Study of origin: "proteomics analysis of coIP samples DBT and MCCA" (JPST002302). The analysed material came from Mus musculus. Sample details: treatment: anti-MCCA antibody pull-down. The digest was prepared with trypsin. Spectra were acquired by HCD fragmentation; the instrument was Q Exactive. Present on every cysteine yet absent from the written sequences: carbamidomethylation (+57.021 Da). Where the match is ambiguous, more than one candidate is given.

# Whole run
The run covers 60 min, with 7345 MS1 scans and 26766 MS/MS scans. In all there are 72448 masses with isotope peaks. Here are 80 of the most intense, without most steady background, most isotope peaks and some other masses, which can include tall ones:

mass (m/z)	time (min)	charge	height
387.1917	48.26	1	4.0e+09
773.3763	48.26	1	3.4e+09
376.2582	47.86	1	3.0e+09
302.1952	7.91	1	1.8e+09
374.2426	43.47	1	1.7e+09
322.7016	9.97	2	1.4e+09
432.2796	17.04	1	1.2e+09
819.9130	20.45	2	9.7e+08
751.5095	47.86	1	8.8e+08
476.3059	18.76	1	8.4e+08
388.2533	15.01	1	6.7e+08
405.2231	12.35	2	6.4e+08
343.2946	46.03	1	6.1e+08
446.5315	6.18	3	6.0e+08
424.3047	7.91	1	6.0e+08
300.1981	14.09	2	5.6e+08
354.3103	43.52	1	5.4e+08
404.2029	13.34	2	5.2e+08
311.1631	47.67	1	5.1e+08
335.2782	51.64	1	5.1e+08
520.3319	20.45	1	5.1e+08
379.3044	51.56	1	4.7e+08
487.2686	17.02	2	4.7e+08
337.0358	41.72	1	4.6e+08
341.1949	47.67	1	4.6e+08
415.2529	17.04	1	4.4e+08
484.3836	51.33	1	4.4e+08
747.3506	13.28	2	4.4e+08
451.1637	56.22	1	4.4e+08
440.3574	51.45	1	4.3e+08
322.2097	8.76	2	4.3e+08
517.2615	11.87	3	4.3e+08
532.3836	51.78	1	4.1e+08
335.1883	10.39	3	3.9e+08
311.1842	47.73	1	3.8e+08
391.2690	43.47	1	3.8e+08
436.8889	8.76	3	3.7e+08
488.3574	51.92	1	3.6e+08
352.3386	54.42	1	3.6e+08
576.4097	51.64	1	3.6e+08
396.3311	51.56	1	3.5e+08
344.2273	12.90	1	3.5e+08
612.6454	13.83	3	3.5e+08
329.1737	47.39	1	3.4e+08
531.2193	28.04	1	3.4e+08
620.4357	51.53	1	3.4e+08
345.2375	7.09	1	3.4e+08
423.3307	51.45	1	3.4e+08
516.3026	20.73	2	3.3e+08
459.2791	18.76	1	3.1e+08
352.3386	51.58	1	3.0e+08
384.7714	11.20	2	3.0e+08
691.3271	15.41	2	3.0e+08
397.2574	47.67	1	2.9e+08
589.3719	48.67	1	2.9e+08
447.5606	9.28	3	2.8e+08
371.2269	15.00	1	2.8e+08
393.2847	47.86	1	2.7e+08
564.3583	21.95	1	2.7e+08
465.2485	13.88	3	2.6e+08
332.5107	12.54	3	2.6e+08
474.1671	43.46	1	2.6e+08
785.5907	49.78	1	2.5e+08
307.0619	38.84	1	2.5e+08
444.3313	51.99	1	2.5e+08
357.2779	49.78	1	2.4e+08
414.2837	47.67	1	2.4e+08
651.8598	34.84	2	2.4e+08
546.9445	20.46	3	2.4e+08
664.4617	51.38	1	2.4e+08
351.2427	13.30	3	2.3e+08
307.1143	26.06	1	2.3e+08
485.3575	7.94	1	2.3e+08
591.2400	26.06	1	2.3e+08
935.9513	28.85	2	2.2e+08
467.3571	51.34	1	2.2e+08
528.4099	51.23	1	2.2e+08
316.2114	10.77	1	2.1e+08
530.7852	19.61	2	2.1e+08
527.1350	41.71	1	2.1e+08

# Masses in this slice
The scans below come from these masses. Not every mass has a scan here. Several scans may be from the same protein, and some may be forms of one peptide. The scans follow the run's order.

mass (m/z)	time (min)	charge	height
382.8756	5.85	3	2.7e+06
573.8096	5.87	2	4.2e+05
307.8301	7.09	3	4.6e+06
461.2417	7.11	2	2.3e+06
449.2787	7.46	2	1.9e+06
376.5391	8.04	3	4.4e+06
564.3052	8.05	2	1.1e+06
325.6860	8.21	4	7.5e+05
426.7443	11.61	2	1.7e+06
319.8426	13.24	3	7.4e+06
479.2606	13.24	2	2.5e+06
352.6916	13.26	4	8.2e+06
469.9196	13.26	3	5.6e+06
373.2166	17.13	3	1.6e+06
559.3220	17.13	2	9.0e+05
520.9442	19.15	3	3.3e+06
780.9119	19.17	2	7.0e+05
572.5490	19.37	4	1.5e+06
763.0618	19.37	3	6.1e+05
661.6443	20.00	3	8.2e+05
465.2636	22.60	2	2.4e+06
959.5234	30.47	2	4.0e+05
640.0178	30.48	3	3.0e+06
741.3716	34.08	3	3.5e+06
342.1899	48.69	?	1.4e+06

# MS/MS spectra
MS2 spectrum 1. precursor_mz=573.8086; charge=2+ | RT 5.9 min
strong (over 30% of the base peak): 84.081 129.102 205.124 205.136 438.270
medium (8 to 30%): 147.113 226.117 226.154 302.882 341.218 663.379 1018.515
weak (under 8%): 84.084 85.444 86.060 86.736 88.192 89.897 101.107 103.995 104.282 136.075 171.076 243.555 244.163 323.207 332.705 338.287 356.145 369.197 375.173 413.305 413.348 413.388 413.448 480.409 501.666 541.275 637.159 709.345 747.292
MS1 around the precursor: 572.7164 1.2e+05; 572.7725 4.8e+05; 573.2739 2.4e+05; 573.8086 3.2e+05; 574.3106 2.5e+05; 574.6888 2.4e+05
Ranked matches:
- KPEEPQPPPK (very strong, 99%)
Source protein: Titin (Ttn, A2ASS6)
Assigned peaks:
y1: 147.113
y2: 244.163
y3: 341.218
y4: 438.270
y6: 663.379
y9: 1018.515
b2: 226.154
b6: 709.345
y1-H2O: 129.102
y3-H2O: 323.207
a1: 101.107
internal-PEE: 356.145
imm K-NH3: 84.081

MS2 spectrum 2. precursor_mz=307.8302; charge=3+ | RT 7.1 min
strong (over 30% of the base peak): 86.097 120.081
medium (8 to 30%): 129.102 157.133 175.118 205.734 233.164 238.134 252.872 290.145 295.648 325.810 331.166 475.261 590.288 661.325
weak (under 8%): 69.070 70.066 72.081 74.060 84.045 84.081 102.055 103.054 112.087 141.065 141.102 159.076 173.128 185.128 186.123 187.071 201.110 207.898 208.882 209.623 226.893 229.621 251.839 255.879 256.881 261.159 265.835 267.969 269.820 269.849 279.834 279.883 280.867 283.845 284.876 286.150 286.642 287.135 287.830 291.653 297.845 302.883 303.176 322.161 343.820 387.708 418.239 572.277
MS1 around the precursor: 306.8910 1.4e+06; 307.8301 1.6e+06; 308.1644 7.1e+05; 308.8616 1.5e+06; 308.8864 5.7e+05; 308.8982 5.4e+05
Ranked matches:
- FIADGKDR (very strong, 99%)
Source protein: Titin (Ttn, A2ASS6)
Assigned peaks:
y1: 175.118
y2: 290.145
y3: 418.239
y3++: 209.623
y4: 475.261
y4++: 238.134
y5: 590.288
y5++: 295.648
y6: 661.325
y6++: 331.166
y7++: 387.708
b2: 261.159
y3-NH3++: 201.110
y4-NH3++: 229.621
y5-H2O: 572.277
y5-H2O++: 286.642
y5-NH3++: 287.135
y6-H2O++: 322.161
a2: 233.164
internal-IA-CO: 157.133
internal-AD-CO: 159.076
internal-IA: 185.128
internal-GK: 186.123
internal-AD: 187.071
imm K-NH3: 84.081
imm L/I: 86.097
imm R-NH3: 112.087
imm F: 120.081

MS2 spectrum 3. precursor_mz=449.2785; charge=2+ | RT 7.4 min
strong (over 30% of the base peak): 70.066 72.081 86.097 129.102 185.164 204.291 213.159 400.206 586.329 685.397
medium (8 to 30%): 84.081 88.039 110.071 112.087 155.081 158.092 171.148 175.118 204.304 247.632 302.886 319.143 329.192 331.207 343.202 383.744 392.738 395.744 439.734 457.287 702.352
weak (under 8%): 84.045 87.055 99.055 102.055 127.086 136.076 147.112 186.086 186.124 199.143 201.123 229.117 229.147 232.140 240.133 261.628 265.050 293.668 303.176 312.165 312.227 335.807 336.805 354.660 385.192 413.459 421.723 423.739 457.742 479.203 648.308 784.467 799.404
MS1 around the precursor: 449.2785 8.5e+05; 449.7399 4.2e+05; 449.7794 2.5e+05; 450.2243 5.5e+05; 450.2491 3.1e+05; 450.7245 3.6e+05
Ranked matches:
- IVVEKPGR (very strong, 99%)
Source protein: Titin (Ttn, A2ASS6)
Assigned peaks:
y1: 175.118
y2: 232.140
y3: 329.192
y4: 457.287
y4++: 229.147
y5: 586.329
y5++: 293.668
y6: 685.397
y6++: 343.202
y7: 784.467
y7++: 392.738
b2: 213.159
b3: 312.227
y1-NH3: 158.092
y3-NH3: 312.165
a2: 185.164
internal-PG-CO: 127.086
internal-PG: 155.081
internal-VV-CO: 171.148
internal-VV: 199.143
internal-VE-CO: 201.123
internal-VE: 229.117
imm P: 70.066
imm V: 72.081
imm E-H2O: 84.045
imm K-NH3: 84.081
imm L/I: 86.097
imm E: 102.055
imm R-NH3: 112.087

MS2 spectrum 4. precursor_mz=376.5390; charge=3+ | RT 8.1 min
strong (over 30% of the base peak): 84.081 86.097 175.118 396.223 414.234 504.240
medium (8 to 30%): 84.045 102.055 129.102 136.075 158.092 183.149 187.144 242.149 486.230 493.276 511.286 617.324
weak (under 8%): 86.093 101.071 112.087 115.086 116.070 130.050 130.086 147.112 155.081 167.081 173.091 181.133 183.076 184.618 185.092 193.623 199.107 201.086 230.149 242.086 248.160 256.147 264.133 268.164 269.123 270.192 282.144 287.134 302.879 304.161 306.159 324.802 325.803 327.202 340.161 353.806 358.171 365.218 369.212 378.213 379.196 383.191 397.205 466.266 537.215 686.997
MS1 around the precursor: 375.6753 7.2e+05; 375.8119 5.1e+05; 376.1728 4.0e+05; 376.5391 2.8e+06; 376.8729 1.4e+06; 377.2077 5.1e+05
Ranked matches:
- KTPSPIEAER (very strong, 99%)
Source protein: Titin (Ttn, A2ASS6)
Assigned peaks:
y1: 175.118
y2: 304.161
y4: 504.240
y5: 617.324
b2: 230.149
b3: 327.202
b4: 414.234
b5: 511.286
b5++: 256.147
y1-NH3: 158.092
y2-NH3: 287.134
y3-NH3: 358.171
y4-H2O: 486.230
b4-H2O: 396.223
b4-NH3: 397.205
b4-NH3++: 199.107
b5-H2O: 493.276
internal-PS-H2O: 167.081
internal-EA-CO: 173.091
internal-EA-H2O: 183.076
internal-PS: 185.092
internal-EA: 201.086
internal-PSP-H2O: 264.133
internal-PSP: 282.144
internal-TPSP: 383.191
imm E-H2O: 84.045
imm K-NH3: 84.081
imm L/I: 86.097
imm E: 102.055
imm R-NH3: 112.087

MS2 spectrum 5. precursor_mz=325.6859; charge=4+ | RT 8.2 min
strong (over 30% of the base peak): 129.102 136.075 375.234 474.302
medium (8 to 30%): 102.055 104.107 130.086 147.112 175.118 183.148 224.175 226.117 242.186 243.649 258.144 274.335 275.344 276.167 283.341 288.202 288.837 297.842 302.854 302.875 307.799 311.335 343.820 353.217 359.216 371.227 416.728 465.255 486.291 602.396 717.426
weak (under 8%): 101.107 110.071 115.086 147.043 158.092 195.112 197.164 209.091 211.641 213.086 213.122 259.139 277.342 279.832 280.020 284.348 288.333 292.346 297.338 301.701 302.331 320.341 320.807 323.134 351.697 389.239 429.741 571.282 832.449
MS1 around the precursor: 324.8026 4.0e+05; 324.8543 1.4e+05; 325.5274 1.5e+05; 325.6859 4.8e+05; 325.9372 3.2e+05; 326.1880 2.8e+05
Ranked matches:
- KLEPN(+0.98)DKVVTR (very strong, 99%)
Source protein: Titin (Ttn, A2ASS6)
Assigned peaks:
y1: 175.118
y2: 276.167
y3: 375.234
y4: 474.302
y5: 602.396
y5++: 301.701
y6: 717.426
y6++: 359.216
y7: 832.449
y7++: 416.728
y8++: 465.255
b2: 242.186
b3: 371.227
y1-NH3: 158.092
y2-NH3: 259.139
b2-H2O: 224.175
b3-H2O: 353.217
a1: 101.107
imm E: 102.055

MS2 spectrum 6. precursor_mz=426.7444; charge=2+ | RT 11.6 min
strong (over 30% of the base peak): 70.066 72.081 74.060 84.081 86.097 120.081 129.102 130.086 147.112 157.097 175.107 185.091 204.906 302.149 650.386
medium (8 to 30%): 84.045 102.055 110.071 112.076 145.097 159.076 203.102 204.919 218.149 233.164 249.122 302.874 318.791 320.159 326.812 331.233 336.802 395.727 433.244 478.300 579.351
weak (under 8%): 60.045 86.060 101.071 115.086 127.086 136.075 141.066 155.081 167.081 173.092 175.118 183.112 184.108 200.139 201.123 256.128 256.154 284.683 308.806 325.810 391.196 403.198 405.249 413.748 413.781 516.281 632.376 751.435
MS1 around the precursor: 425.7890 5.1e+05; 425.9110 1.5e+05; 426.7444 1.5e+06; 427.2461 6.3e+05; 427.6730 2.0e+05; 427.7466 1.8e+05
Ranked matches:
- TTATFIAK (very strong, 99%)
Source protein: Titin (Ttn, A2ASS6)
Assigned peaks:
y1: 147.112
y2: 218.149
y3: 331.233
y4: 478.300
y5: 579.351
y6: 650.386
y7: 751.435
b2: 203.102
y1-H2O: 129.102
y1-NH3: 130.086
y2-H2O: 200.139
y2-NH3: 201.123
y6-H2O: 632.376
b2-H2O: 185.091
b3-H2O: 256.128
a1: 74.060
a2: 175.107
internal-TA-CO: 145.097
internal-TA-H2O: 155.081
internal-TA: 173.092
internal-TF: 249.122
internal-ATF-H2O: 302.149
internal-ATF: 320.159
internal-ATFI: 433.244
imm K-NH3: 84.081
imm L/I: 86.097
imm F: 120.081

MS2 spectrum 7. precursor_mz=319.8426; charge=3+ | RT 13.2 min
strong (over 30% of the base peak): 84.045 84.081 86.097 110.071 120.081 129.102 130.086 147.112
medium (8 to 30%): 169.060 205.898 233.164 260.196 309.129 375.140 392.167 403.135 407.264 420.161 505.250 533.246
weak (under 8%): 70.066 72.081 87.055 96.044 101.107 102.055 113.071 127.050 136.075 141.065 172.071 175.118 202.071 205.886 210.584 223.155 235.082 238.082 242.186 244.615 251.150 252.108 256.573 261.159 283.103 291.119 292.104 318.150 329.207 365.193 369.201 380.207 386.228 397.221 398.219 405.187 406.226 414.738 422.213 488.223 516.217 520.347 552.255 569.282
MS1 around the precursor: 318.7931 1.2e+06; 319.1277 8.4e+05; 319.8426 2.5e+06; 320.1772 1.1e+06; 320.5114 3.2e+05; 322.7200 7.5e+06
Ranked matches:
- EGNHLFLK (very strong, 99%)
Source protein: Titin (Ttn, A2ASS6)
Assigned peaks:
y1: 147.112
y2: 260.196
y3: 407.264
y4: 520.347
y5++: 329.207
y6++: 386.228
y7++: 414.738
y1-H2O: 129.102
y1-NH3: 130.086
y2-H2O: 242.186
y7-NH3++: 406.226
b2-H2O: 169.060
b3-H2O: 283.103
b4-H2O: 420.161
b4-H2O++: 210.584
b5-H2O: 533.246
a1: 102.055
internal-GN: 172.071
internal-HL-CO: 223.155
internal-LF-CO: 233.164
internal-HL: 251.150
internal-NH: 252.108
internal-LF: 261.159
internal-GNH: 309.129
internal-NHL: 365.193
internal-HLF: 398.219
internal-GNHL: 422.213
imm E-H2O: 84.045
imm K-NH3: 84.081
imm L/I: 86.097
imm N: 87.055
imm K: 101.107
imm H: 110.071
imm F: 120.081

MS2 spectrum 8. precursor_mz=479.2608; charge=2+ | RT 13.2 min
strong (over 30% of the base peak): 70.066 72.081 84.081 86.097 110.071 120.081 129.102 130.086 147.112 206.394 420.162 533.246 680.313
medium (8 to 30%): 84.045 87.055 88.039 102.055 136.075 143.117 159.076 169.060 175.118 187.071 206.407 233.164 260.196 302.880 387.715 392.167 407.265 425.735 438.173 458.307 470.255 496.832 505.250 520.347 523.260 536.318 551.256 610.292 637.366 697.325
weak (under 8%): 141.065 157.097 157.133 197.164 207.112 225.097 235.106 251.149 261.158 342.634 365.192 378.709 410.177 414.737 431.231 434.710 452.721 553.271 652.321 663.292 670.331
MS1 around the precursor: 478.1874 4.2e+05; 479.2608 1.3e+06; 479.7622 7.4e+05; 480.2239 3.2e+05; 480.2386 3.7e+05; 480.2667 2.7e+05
Same neutral mass as scan 7, at another charge and at about the same time. The peaks in common include scan 7's y1, y2, y3, y4 and y7++.
Ranked matches:
- EGNHLFLK (very strong, 99%)
Source protein: Titin (Ttn, A2ASS6)
Assigned peaks:
y1: 147.112
y2: 260.196
y3: 407.265
y4: 520.347
y7++: 414.737
b2: 187.071
b4: 438.173
b5: 551.256
y1-H2O: 129.102
y1-NH3: 130.086
b2-H2O: 169.060
b4-H2O: 420.162
b5-H2O: 533.246
b6-H2O: 680.313
a1: 102.055
a2: 159.076
a4: 410.177
a5: 523.260
precursor-H2O++: 470.255
internal-LF-CO: 233.164
internal-HL: 251.149
internal-LF: 261.158
internal-NHL: 365.192
imm E-H2O: 84.045
imm K-NH3: 84.081
imm L/I: 86.097
imm N: 87.055
imm H: 110.071
imm F: 120.081

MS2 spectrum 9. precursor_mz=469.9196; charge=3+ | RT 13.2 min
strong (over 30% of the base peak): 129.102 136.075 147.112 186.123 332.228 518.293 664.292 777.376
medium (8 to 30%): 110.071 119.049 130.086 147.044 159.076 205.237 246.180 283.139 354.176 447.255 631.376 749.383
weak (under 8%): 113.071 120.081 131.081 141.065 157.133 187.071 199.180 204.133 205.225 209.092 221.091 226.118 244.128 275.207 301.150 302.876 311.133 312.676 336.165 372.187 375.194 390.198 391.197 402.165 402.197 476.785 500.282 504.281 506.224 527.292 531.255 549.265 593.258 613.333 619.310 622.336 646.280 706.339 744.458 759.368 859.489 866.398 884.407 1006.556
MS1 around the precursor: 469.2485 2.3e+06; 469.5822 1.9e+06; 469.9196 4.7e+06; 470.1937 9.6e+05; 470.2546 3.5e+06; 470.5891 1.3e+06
Ranked matches:
- ASDKFDIIADGKK (very strong, 99%)
Source protein: Titin (Ttn, A2ASS6)
Assigned peaks:
y1: 147.112
y2: 275.207
y3: 332.228
y4: 447.255
y5: 518.293
y6: 631.376
y7: 744.458
y8: 859.489
y9: 1006.556
b2: 159.076
b4: 402.197
b5: 549.265
b6: 664.292
b7: 777.376
y1-H2O: 129.102
y1-NH3: 130.086
y5-H2O: 500.282
b2-H2O: 141.065
b5-H2O: 531.255
b6-H2O: 646.280
b7-H2O: 759.368
a2: 131.081
a7: 749.383
internal-GK: 186.123
internal-AD: 187.071
internal-DK: 244.128
internal-DGK: 301.150
internal-ADGK: 372.187
internal-DKF: 391.197
internal-KFDI: 504.281
internal-DKFD: 506.224
imm F: 120.081

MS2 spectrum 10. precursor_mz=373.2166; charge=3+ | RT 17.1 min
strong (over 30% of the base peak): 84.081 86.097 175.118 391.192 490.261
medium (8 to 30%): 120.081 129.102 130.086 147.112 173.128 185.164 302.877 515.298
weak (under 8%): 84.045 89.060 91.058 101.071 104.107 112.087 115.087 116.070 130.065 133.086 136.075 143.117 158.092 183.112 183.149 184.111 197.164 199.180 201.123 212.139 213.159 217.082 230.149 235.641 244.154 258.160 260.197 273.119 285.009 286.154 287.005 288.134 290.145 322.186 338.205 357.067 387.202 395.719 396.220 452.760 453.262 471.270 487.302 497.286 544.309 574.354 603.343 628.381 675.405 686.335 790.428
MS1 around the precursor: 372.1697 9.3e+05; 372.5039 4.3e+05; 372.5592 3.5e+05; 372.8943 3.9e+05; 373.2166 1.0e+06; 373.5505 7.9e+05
Ranked matches:
- KTWVLVTDR (very strong, 99%)
Source protein: Titin (Ttn, A2ASS6)
Assigned peaks:
y1: 175.118
y2: 290.145
y3: 391.192
y4: 490.261
y5: 603.343
b2: 230.149
b4: 515.298
b5: 628.381
y1-NH3: 158.092
y2-NH3: 273.119
b2-H2O: 212.139
b4-H2O: 497.286
a4: 487.302
internal-VT-CO: 173.128
internal-VT-H2O: 183.112
internal-VL-CO: 185.164
internal-VT: 201.123
internal-VL: 213.159
internal-TD: 217.082
internal-WV-CO: 258.160
internal-WV: 286.154
internal-TW: 288.134
internal-TWV: 387.202
imm K-NH3: 84.081
imm L/I: 86.097
imm R-NH3: 112.087

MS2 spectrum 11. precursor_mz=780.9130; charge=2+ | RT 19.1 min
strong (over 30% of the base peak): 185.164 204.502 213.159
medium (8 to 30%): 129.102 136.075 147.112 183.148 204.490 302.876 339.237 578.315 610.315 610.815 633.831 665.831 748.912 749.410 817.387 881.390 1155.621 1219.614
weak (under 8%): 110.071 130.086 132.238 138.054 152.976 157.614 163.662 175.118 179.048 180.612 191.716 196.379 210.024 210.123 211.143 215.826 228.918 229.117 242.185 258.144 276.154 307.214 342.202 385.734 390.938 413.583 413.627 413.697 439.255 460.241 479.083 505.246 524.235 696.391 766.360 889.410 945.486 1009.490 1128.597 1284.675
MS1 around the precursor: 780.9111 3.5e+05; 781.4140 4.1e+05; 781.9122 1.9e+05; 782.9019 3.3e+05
Ranked matches:
- IVEPLKDIETM(+15.99)EK (very strong, 99%)
Source protein: Titin (Ttn, A2ASS6)
Assigned peaks:
y1: 147.112
y2: 276.154
y4: 524.235
y6: 766.360
y7: 881.390
y8: 1009.490
y8++: 505.246
y10: 1219.614
y10++: 610.315
b2: 213.159
b3: 342.202
b4: 439.255
y1-H2O: 129.102
y1-NH3: 130.086
y2-H2O: 258.144
y4-CH4SO: 460.241
y7-CH4SO: 817.387
y8-CH4SO: 945.486
y10-CH4SO: 1155.621
y10-CH4SO++: 578.315
y11-H2O++: 665.831
a2: 185.164
precursor-CH4SO++: 748.912
internal-PLK: 339.237
internal-PLKDIE: 696.391
y10++ iso1: 610.815
precursor-CH4SO++ iso1: 749.410

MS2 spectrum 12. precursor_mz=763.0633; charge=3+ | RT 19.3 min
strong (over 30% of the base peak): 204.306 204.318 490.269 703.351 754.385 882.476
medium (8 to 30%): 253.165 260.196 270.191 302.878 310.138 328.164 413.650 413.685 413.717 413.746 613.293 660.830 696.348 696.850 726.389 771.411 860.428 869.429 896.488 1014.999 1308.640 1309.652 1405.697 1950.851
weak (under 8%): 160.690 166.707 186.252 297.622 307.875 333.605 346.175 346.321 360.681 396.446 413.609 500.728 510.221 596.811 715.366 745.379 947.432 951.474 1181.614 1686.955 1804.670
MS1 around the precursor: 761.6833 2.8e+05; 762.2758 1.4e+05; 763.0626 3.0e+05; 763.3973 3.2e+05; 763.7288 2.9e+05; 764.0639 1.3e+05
Ranked matches:
- LRPGSGGEKPPDEAPFTYQLK (strong, 90%)
Source protein: Titin (Ttn, A2ASS6)
Assigned peaks:
y2: 260.196
y7: 896.488
y11: 1308.640
y12: 1405.697
y12++: 703.351
y15++: 860.428
b2: 270.191
b8: 754.385
b9: 882.476
b10++: 490.269
b13++: 660.830
b14++: 696.348
b2-NH3: 253.165
a8: 726.389
internal-PPD: 310.138
internal-PFT-H2O: 328.164
internal-PFT: 346.175
internal-PPDEA: 510.221
b14++ iso1: 696.850
y11 iso1: 1309.652

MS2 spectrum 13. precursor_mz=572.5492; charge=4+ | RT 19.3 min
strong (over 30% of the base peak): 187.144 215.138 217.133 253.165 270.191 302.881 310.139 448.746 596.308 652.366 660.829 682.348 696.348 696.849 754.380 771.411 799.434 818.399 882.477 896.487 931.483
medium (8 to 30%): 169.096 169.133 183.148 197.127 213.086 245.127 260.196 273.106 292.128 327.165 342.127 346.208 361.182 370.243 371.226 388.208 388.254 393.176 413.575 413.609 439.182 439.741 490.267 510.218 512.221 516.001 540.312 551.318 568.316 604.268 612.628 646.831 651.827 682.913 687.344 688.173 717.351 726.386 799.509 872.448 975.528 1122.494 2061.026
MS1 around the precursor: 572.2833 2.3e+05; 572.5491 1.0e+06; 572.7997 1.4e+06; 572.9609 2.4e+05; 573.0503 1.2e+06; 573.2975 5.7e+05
The same neutral mass as scan 12, in a different charge state and at about the same time. Recurring here: scan 12's b2, b8, b9, b10++, b13++, b14++, y2 and y7.
Ranked matches:
- LRPGSGGEKPPDEAPFTYQLK (very strong, 99%)
Source protein: Titin (Ttn, A2ASS6)
Assigned peaks:
y2: 260.196
y3: 388.254
y4: 551.318
y5: 652.366
y6: 799.434
y7: 896.487
y7++: 448.746
b2: 270.191
b6: 568.316
b8: 754.380
b9: 882.477
b10++: 490.267
b12++: 596.308
b13++: 660.829
b14++: 696.348
y3-H2O: 370.243
y3-NH3: 371.226
y7-H2O++: 439.741
b2-NH3: 253.165
b13-H2O++: 651.827
b14-H2O++: 687.344
a8: 726.386
internal-AP: 169.096
internal-PD: 213.086
internal-PF-CO: 217.133
internal-PF: 245.127
internal-YQ: 292.128
internal-PPD: 310.139
internal-PDE: 342.127
internal-TYQ: 393.176
internal-PPDE: 439.182
internal-PPDEA: 510.218
b14++ iso1: 696.849

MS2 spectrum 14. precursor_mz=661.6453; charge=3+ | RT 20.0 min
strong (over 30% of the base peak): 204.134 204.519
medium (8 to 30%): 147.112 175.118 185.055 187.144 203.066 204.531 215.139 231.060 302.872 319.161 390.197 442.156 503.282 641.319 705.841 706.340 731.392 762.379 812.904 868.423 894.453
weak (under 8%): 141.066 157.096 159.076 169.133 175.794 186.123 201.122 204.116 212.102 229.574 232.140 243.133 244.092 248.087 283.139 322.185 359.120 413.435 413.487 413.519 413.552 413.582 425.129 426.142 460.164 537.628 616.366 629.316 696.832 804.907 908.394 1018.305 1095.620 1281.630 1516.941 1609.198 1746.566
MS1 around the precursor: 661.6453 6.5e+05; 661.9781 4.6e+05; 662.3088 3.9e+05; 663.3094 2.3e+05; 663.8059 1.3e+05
Ranked matches:
- DDQTLESGDKYDIIADGK (very strong, 99%)
Source protein: Titin (Ttn, A2ASS6)
Assigned peaks:
y1: 147.112
y2: 204.134
y3: 319.161
y4: 390.197
y5: 503.282
y6: 616.366
y7: 731.392
y8: 894.453
y12: 1281.630
y12++: 641.319
y13++: 705.841
y14++: 762.379
y15++: 812.904
b2: 231.060
b3: 359.120
b4: 460.164
y2-H2O: 186.123
y13-H2O++: 696.832
y16-NH3++: 868.423
b4-H2O: 442.156
a2: 203.066
internal-TL-CO: 187.144
internal-TL: 215.139
internal-LE: 243.133
internal-DQ: 244.092
y13++ iso1: 706.340

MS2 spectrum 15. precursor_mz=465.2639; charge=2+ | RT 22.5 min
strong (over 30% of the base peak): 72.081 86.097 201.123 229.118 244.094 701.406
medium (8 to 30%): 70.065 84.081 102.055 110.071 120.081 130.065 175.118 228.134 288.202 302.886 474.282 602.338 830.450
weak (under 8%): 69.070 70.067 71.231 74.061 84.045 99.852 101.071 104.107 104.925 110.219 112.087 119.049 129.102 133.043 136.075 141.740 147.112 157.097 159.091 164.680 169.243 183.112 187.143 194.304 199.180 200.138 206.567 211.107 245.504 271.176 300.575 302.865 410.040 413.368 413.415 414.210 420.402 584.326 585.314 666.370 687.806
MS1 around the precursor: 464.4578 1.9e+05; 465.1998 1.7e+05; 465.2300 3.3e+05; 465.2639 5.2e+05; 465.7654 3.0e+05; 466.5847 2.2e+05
Ranked matches:
- VEVQWLR (very strong, 99%)
Source protein: Titin (Ttn, A2ASS6)
Assigned peaks:
y1: 175.118
y2: 288.202
y3: 474.282
y4: 602.338
y5: 701.406
y6: 830.450
b2: 229.118
y2-NH3: 271.176
y4-H2O: 584.326
y4-NH3: 585.314
b2-H2O: 211.107
a2: 201.123
internal-VQ-CO: 200.138
internal-VQ: 228.134
internal-VQW: 414.210
imm V: 72.081
imm E-H2O: 84.045
imm L/I: 86.097
imm Q: 101.071
imm E: 102.055
imm R-NH3: 112.087
imm W: 159.091

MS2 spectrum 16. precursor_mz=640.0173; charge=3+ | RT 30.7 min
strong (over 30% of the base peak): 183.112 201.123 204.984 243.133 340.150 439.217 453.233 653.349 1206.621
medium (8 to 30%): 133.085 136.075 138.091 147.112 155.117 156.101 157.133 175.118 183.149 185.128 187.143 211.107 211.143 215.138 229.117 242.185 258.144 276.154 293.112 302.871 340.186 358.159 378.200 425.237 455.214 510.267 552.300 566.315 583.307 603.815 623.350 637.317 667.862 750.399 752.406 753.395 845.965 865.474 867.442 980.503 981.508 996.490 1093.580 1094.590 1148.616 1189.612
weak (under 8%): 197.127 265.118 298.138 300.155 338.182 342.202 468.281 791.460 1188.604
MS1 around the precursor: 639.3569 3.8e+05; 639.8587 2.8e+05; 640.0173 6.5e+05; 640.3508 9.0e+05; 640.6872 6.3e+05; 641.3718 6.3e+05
Ranked matches:
- EVELLKPIEDVTIYEK (very strong, 99%)
Source protein: Titin (Ttn, A2ASS6)
Assigned peaks:
y1: 147.112
y2: 276.154
y3: 439.217
y4: 552.300
y5: 653.349
y7: 867.442
y8: 996.490
y10: 1206.621
y10++: 603.815
y11++: 667.862
b2: 229.117
b3: 358.159
y2-H2O: 258.144
y10-H2O: 1188.604
b2-H2O: 211.107
b3-H2O: 340.150
b4-H2O: 453.233
b5-H2O: 566.315
b7-H2O: 791.460
b10-H2O: 1148.616
a2: 201.123
internal-PI-CO: 183.149
internal-TI-CO: 187.143
internal-TI-H2O: 197.127
internal-PI: 211.143
internal-TI: 215.138
internal-LK: 242.185
internal-EL: 243.133
internal-YE-CO: 265.118
internal-YE: 293.112
internal-PIE: 340.186
internal-VEL: 342.202
internal-TIY: 378.200
internal-PIED: 455.214
internal-KPIE: 468.281
imm Y: 136.075
y10-H2O iso1: 1189.612

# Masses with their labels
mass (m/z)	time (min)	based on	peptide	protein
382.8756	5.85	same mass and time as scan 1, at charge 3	KPEEPQPPPK	Ttn
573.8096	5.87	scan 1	KPEEPQPPPK	Ttn
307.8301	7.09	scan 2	FIADGKDR	Ttn
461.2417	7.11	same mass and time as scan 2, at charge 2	FIADGKDR	Ttn
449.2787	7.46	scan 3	IVVEKPGR	Ttn
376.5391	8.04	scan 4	KTPSPIEAER	Ttn
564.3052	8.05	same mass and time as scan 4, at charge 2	KTPSPIEAER	Ttn
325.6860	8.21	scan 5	KLEPN(+0.98)DKVVTR	Ttn
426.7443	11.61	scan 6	TTATFIAK	Ttn
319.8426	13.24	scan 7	EGNHLFLK	Ttn
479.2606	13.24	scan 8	EGNHLFLK	Ttn
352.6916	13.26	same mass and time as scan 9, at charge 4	ASDKFDIIADGKK	Ttn
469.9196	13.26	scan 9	ASDKFDIIADGKK	Ttn
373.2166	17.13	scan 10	KTWVLVTDR	Ttn
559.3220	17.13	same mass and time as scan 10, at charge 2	KTWVLVTDR	Ttn
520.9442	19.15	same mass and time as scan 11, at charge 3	IVEPLKDIETM(+15.99)EK	Ttn
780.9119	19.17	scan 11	IVEPLKDIETM(+15.99)EK	Ttn
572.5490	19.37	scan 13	LRPGSGGEKPPDEAPFTYQLK	Ttn
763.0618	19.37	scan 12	LRPGSGGEKPPDEAPFTYQLK	Ttn
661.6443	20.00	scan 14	DDQTLESGDKYDIIADGK	Ttn
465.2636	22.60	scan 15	VEVQWLR	Ttn
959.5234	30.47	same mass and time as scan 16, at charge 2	EVELLKPIEDVTIYEK	Ttn
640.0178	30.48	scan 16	EVELLKPIEDVTIYEK	Ttn
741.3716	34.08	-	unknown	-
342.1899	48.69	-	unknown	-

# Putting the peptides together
- Scans 1, 2, 3, 4, 5, 6, 7, 8, 9, 10, 11, 12, 13, 14, 15 and 16: 14 peptides of Titin (Ttn, A2ASS6). These scans cover residues 9357-9364, 12765-12774, 12868-12877, 12880-12900, 12955-12962, 13039-13046, 13147-13154, 13185-13200, 13315-13327, 14023-14033, 14376-14393, 14525-14537, 14729-14735 and 14923-14931 of its 35213 residues.